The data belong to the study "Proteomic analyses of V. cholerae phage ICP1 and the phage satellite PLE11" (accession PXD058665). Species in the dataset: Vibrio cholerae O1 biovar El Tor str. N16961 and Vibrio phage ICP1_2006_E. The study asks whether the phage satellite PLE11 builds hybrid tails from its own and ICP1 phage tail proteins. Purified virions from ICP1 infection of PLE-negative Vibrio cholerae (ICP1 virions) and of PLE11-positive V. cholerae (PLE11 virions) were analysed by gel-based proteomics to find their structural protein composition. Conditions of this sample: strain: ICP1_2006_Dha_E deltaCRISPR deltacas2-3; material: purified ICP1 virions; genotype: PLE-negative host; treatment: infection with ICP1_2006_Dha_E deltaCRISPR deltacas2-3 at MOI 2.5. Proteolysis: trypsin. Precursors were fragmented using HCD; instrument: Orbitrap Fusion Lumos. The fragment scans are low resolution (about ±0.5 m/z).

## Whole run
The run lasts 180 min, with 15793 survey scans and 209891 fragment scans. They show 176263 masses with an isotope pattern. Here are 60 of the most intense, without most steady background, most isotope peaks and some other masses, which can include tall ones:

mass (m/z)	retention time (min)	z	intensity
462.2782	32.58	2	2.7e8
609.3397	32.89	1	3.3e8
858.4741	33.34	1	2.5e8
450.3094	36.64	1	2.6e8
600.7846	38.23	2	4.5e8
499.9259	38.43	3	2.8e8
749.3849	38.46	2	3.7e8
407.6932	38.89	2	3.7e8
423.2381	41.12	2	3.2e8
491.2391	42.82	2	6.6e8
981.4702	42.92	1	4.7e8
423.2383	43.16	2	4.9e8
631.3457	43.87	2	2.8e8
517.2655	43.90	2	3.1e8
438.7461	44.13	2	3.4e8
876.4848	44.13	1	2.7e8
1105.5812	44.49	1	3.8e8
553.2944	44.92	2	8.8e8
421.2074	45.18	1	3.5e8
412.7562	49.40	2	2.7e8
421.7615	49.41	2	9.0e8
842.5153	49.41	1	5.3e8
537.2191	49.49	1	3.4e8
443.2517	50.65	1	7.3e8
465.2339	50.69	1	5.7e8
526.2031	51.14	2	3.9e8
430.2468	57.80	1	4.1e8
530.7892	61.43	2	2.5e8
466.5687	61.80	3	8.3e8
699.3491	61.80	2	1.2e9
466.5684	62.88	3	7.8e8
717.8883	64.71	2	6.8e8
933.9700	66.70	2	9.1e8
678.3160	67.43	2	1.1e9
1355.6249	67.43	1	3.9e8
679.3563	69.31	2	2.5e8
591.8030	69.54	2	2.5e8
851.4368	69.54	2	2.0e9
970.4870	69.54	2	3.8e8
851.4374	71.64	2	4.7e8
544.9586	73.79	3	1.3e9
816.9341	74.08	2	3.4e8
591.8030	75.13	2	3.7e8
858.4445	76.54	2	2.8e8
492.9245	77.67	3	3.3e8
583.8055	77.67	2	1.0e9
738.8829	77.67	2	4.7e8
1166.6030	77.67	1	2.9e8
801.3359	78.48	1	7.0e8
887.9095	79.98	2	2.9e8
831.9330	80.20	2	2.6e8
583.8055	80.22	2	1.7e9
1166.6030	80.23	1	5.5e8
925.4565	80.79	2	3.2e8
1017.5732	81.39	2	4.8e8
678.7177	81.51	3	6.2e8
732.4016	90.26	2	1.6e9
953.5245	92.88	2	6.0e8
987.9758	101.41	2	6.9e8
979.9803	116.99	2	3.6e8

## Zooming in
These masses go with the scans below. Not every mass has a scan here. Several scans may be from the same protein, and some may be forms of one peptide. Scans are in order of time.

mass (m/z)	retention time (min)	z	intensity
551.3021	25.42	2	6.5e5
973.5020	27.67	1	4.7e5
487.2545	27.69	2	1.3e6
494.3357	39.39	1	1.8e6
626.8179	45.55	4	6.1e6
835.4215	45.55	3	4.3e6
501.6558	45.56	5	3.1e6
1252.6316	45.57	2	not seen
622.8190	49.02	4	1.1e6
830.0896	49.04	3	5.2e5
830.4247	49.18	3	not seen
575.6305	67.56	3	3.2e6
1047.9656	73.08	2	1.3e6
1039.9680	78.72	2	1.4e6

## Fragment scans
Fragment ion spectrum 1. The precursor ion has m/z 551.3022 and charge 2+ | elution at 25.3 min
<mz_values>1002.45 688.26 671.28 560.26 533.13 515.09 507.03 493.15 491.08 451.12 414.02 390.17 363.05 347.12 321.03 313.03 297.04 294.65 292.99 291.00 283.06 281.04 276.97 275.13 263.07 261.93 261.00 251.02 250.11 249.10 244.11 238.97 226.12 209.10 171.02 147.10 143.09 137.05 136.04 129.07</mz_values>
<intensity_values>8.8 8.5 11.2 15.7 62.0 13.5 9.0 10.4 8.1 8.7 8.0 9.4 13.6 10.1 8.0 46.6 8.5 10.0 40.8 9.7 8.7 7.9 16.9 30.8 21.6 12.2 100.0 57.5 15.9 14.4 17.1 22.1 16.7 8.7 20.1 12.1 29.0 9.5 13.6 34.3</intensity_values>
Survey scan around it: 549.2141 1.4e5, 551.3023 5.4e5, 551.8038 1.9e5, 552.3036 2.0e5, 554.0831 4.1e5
Leading candidate: VANEQGLDKK
Probability correct: 99%
Peaks accounted for: 129.07 = y1-H2O | 275.13 = y2 | 143.09 = a2 | 171.02 = b2 | 560.26 = y5 | 147.10 = y1 | 671.28 = y6-NH3 | 390.17 = y3 | 1002.45 = y9 | 688.26 = y6 | 414.02 = b4 | 281.04 = y5++

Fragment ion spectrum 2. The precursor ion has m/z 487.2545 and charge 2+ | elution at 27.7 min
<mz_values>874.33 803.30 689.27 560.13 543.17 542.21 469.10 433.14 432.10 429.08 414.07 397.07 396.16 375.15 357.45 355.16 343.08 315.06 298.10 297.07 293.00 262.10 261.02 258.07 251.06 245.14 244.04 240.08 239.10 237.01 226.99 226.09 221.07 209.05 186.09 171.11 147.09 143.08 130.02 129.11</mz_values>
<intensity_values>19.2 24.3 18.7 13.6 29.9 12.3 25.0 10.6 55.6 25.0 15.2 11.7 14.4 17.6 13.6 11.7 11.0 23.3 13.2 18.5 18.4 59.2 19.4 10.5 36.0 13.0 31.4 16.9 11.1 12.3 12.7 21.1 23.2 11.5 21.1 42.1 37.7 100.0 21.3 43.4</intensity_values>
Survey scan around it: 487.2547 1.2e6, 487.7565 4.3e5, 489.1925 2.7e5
Relative to scan 1, the neutral mass is about 128.10 Da lighter. The peaks in common include scan 1's b2, b4 and y1. Shifted by that mass: that scan's y3 to 262.10 (y2 here), y5 to 432.10 (y4 here), y6 to 560.13 (y5 here), y9 to 874.33 (y8 here).
Leading candidate: VANEQGLDK
Probability correct: 99%
Peaks accounted for: 143.08 = a2 | 262.10 = y2 | 432.10 = y4 | 129.11 = y1-H2O | 171.11 = b2 | 147.09 = y1 | 244.04 = y2-H2O | 543.17 = y5-NH3 | 803.30 = y7 | 874.33 = y8 | 689.27 = y6 | 375.15 = y3 | 414.07 = b4 | 396.16 = b4-H2O | 560.13 = y5 | 542.21 = b5 | 433.14 = y4 isotope

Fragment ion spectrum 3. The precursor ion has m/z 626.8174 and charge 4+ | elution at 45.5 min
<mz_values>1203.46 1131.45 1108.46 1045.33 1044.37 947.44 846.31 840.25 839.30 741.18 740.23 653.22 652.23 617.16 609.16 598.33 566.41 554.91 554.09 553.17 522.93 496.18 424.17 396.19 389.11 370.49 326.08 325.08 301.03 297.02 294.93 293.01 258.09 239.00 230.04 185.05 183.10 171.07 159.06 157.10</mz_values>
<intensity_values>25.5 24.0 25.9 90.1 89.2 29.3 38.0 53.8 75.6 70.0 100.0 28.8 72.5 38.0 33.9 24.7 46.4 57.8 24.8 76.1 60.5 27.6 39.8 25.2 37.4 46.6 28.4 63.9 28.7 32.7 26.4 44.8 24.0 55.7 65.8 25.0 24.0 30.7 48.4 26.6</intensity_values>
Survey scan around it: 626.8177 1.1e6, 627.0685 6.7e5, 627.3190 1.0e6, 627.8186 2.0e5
Leading candidate: TGEKPINVVGGDAASPTGHVGHTM[+15.9949]R
Probability correct: 90%
Peaks accounted for: 740.23 = b7 | 1045.33 = y21++ | 839.30 = b8 | 522.93 = y16+++ | 554.91 = y10++ | 159.06 = b2 | 370.49 = b7++ | 617.16 = y5 | 496.18 = b5-NH3 | 157.10 = y1-H2O | 1108.46 = y10 | 598.33 = y11++ or a6

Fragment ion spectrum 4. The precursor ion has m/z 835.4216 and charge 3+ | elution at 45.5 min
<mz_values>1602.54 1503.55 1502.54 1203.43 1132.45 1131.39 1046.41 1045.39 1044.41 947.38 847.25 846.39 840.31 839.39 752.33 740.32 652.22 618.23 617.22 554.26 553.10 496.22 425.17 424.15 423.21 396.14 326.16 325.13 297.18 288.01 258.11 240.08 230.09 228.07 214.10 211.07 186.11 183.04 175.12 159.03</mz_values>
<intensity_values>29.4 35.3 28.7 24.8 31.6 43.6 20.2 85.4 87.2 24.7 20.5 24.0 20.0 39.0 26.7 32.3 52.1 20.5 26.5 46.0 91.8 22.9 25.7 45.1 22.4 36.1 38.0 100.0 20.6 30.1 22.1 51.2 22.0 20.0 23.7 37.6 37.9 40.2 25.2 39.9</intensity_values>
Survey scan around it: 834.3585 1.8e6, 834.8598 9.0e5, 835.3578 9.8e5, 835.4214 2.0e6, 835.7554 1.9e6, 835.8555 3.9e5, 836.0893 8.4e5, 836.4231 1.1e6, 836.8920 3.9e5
Same neutral mass as scan 3, in a different charge state and at about the same time. Recurring here: scan 3's b2, b7, b8 and y5.
Leading candidate: TGEKPINVVGGDAASPTGHVGHTM[+15.9949]R
Probability correct: 90%
Peaks accounted for: 159.03 = b2 | 839.39 = b8 | 740.32 = b7 | 288.01 = b3 | 617.22 = y5 | 175.12 = y1 | 496.22 = b5-NH3 | 423.21 = y3 | 840.31 = b8 isotope

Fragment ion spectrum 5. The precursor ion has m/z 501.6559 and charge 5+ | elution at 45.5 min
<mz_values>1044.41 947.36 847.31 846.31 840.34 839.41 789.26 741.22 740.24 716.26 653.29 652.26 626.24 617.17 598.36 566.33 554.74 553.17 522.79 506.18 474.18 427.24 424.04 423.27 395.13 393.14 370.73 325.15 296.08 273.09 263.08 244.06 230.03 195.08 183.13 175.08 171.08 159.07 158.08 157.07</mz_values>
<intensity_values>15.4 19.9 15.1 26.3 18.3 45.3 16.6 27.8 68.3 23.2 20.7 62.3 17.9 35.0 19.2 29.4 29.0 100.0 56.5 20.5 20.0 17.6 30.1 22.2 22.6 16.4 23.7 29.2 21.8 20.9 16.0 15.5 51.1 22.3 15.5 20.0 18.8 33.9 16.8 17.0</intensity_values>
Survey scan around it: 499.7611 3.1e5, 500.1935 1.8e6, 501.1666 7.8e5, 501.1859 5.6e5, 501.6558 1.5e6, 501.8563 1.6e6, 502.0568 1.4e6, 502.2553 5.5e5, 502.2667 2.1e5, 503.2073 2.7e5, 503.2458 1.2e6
The same neutral mass as scan 4, in a different charge state and at about the same time. Shared peaks include that scan's b2, b7, b8, y1, y3 and y5.
Leading candidate: TGEKPINVVGGDAASPTGHVGHTM[+15.9949]R
Probability correct: 98%
Peaks accounted for: 740.24 = b7 | 522.79 = y16+++ | 839.41 = b8 | 617.17 = y5 | 159.07 = b2 | 554.74 = y10++ | 741.22 = b7 isotope | 370.73 = b7++ | 716.26 = y6 | 423.27 = y3 | 506.18 = y9++ | 175.08 = y1 | 598.36 = y11++ or a6 | 840.34 = b8 isotope | 626.24 = b6 | 427.24 = y7++ | 157.07 = y1-H2O

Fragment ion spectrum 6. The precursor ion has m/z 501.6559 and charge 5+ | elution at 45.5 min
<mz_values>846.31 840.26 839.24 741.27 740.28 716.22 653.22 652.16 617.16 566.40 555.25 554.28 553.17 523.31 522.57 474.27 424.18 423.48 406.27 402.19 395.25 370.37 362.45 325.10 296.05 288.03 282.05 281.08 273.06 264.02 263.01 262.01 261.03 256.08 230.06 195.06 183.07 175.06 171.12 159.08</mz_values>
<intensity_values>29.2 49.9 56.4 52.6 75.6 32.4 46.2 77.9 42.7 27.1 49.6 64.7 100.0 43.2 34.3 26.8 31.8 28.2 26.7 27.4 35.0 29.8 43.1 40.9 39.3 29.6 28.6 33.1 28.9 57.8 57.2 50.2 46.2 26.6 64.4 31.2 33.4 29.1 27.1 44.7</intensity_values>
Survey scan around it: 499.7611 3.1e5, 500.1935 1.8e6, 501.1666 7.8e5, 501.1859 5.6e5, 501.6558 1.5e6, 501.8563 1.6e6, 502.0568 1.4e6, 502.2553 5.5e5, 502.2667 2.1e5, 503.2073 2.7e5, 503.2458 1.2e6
The same precursor as scan 5 and at about the same time. Recurring here: scan 5's b2, b7, y1, y5 and y6.
Leading candidate: TGEKPINVVGGDAASPTGHVGHTM[+15.9949]R
Probability correct: 90%
Peaks accounted for: 740.28 = b7 | 159.08 = b2 | 617.16 = y5 | 716.22 = y6 | 288.03 = b3 | 175.06 = y1

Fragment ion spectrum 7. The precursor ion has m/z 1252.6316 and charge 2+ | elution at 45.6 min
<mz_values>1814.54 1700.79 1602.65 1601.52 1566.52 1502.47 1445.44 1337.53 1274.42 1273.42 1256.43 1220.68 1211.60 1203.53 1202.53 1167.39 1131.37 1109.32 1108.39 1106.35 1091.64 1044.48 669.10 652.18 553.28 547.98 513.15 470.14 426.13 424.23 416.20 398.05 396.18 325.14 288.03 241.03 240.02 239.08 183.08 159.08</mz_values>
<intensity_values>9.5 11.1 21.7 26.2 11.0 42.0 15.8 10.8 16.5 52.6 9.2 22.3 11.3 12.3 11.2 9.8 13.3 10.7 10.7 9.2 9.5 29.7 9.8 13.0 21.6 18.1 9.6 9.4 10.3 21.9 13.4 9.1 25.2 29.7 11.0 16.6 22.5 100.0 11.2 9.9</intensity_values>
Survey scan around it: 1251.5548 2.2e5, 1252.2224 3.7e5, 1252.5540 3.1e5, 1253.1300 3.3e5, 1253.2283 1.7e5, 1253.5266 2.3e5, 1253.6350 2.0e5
Leading candidate: TGEKPINVVGGDAASPTGHVGHTM[+15.9949]R
Probability correct: 85%
Peaks accounted for: 1220.68 = b13-H2O | 416.20 = b4 | 1202.53 = y24++ | 288.03 = b3 | 1566.52 = y16 | 1337.53 = y13 | 1108.39 = y10 | 1109.32 = y22++ | 159.08 = b2 | 1167.39 = b12 | 513.15 = b5 | 1091.64 = y10-NH3 | 398.05 = b4-H2O

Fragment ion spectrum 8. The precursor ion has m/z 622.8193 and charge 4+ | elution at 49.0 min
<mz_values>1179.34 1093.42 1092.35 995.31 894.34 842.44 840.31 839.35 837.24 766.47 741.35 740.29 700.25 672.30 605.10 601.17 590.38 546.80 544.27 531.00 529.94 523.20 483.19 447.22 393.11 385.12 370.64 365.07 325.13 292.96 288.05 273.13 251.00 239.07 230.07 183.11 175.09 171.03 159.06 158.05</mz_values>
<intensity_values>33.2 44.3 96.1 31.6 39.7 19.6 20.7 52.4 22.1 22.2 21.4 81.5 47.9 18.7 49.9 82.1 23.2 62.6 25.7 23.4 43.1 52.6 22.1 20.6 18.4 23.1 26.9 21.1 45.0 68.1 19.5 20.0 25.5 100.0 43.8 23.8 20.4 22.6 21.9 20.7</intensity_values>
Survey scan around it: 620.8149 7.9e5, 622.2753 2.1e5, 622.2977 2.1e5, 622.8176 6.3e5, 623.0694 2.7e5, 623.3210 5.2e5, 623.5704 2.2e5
Compared with scan 3, the neutral mass is about 15.99 Da lighter. Recurring here: scan 3's b2, b7, b7++ and b8. Moved by the same mass, divided by the ion's charge: that scan's y5 to 601.17, y10 to 1092.35, y10++ to 546.80.
Leading candidate: TGEKPINVVGGDAASPTGHVGHTMR
Probability correct: 99%
Peaks accounted for: 1092.35 = y10 | 601.17 = y5 | 740.29 = b7 | 546.80 = y10++ | 839.35 = b8 | 700.25 = y6 | 1093.42 = y10 isotope | 894.34 = y8 | 1179.34 = y11 | 995.31 = y9 | 370.64 = b7++ | 544.27 = y4 | 590.38 = y11++ | 837.24 = y7 | 159.06 = b2 | 741.35 = b7 isotope | 158.05 = y1-NH3 | 840.31 = b8 isotope | 175.09 = y1 | 288.05 = b3

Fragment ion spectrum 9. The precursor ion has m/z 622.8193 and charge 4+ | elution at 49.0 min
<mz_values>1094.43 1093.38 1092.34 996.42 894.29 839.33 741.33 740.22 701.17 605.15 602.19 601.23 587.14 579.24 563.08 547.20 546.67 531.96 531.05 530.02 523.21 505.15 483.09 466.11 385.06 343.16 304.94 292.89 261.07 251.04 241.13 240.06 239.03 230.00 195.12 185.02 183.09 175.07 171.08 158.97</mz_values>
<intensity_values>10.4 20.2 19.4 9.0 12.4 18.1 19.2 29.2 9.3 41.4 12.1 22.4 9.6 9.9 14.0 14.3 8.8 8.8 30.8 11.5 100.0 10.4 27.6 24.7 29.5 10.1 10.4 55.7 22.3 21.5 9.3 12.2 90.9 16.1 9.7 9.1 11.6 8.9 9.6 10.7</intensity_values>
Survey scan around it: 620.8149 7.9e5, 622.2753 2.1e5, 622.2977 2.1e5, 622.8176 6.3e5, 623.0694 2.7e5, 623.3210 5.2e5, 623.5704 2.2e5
Same precursor as scan 8 and at about the same time. Shared peaks include that scan's b2, b7, b8, y1, y5, y8, y10 and y10++.
Leading candidate: TGEKPINVVGGDAASPTGHVGHTMR
Probability correct: 90%
Peaks accounted for: 740.22 = b7 | 601.23 = y5 | 1092.34 = y10 | 839.33 = b8 | 894.29 = y8 | 158.97 = b2 | 175.07 = y1 | 546.67 = y10++

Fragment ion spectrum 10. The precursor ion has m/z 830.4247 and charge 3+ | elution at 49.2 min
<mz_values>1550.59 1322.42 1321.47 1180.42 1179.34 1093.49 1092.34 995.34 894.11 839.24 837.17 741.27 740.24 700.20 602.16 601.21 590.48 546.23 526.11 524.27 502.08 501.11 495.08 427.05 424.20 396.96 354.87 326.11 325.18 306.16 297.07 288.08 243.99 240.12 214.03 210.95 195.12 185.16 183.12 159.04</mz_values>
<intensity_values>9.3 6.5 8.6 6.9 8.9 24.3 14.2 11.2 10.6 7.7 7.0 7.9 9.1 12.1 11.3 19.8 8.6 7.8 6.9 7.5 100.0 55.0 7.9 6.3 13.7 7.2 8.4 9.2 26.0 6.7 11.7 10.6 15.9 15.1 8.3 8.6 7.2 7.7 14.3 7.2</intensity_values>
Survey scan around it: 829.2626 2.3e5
Leading candidate: TGEKPINVVGGDAASPTGHVGHTMR via the M+1 peak
Probability correct: 99%
Peaks accounted for: 601.21 = y5 | 1092.34 = y10 | 700.20 = y6 | 995.34 = y9 | 288.08 = b3 or y2-H2O | 1550.59 = y16 | 740.24 = b7 | 1179.34 = y11 | 1321.47 = y13 | 495.08 = b5-H2O | 839.24 = b8 | 159.04 = b2 | 837.17 = y7 | 526.11 = y4-H2O | 1180.42 = y11 isotope | 306.16 = y2 | 1322.42 = y13 isotope

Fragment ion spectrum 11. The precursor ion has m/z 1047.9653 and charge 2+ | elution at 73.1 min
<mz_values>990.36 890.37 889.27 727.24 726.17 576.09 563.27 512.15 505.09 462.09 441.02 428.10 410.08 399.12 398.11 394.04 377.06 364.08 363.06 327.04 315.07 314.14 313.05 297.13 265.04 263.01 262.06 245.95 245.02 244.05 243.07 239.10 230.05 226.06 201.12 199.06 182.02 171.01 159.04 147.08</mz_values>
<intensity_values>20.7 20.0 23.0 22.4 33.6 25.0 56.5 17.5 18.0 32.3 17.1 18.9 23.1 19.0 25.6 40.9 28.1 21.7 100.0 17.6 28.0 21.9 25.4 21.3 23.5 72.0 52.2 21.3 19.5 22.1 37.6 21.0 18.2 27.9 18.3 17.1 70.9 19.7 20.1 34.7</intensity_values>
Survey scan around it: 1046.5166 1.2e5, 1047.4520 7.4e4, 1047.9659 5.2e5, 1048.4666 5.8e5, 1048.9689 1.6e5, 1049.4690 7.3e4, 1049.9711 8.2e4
Leading candidate: DM[+15.9949]NQANTWQTYYTVTDK
Probability correct: 99%
Peaks accounted for: 363.06 = y3 | 263.01 = b2 | 563.27 = y5 | 262.06 = y2 | 147.08 = y1 | 726.17 = y6 | 462.09 = y4 | 377.06 = b3 | 576.09 = b5 | 889.27 = y7 | 364.08 = y3 isotope | 990.36 = y8 | 159.04 = immonium W | 505.09 = b4

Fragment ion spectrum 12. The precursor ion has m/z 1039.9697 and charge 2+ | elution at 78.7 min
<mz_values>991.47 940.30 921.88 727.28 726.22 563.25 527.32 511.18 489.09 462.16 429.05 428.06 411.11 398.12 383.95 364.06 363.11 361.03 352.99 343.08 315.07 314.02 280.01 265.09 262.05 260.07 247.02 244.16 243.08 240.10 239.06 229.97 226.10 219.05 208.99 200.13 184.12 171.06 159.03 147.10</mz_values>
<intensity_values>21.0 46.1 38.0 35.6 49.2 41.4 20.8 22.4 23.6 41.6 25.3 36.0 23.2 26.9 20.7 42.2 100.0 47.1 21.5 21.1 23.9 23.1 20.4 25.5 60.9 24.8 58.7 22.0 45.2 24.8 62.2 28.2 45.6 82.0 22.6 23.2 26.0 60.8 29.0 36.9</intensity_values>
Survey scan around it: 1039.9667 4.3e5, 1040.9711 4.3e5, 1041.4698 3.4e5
Against scan 11, this peptide measures about 15.99 Da lighter. The peaks in common include scan 11's y1, y2, y3, y4, y5 and y6. Moved by the same mass: that scan's b2 to 247.02, b3 to 361.03, b4 to 489.09.
Leading candidate: DMNQANTWQTYYTVTDK
Probability correct: 99%
Peaks accounted for: 363.11 = y3 | 219.05 = a2 | 262.05 = y2 | 247.02 = b2 | 726.22 = y6 | 361.03 = b3 | 462.16 = y4 | 563.25 = y5 | 147.10 = y1 | 159.03 = immonium W | 229.97 = b2-NH3 | 489.09 = b4 | 343.08 = b3-H2O

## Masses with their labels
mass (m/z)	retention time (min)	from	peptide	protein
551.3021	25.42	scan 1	VANEQGLDKK	Flagellar hook protein FlgE (Q9KQ10)
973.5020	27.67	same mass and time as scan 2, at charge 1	VANEQGLDK	Flagellar hook protein FlgE (Q9KQ10)
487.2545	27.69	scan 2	VANEQGLDK	Flagellar hook protein FlgE (Q9KQ10)
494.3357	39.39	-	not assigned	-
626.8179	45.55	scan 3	TGEKPINVVGGDAASPTGHVGHTM[+15.9949]R	Flagellar hook protein FlgE (Q9KQ10)
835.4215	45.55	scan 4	TGEKPINVVGGDAASPTGHVGHTM[+15.9949]R	Flagellar hook protein FlgE (Q9KQ10)
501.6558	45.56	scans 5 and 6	TGEKPINVVGGDAASPTGHVGHTM[+15.9949]R	Flagellar hook protein FlgE (Q9KQ10)
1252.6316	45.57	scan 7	TGEKPINVVGGDAASPTGHVGHTM[+15.9949]R	Flagellar hook protein FlgE (Q9KQ10)
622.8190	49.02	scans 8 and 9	TGEKPINVVGGDAASPTGHVGHTMR	Flagellar hook protein FlgE (Q9KQ10)
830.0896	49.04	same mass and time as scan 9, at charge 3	TGEKPINVVGGDAASPTGHVGHTMR	Flagellar hook protein FlgE (Q9KQ10)
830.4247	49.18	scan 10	TGEKPINVVGGDAASPTGHVGHTMR via the M+1 peak	Flagellar hook protein FlgE (Q9KQ10)
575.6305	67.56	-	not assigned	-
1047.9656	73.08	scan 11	DM[+15.9949]NQANTWQTYYTVTDK	Flagellar hook protein FlgE (Q9KQ10)
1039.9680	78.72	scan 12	DMNQANTWQTYYTVTDK	Flagellar hook protein FlgE (Q9KQ10)

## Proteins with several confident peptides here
- Scans 1, 2, 3, 4, 5, 6, 7, 8, 9, 10, 11 and 12: 4 peptides of Flagellar hook protein FlgE (VC_2197, Q9KQ10, Vibrio cholerae). These scans cover residues 211-252 and 351-360 of its 434 residues.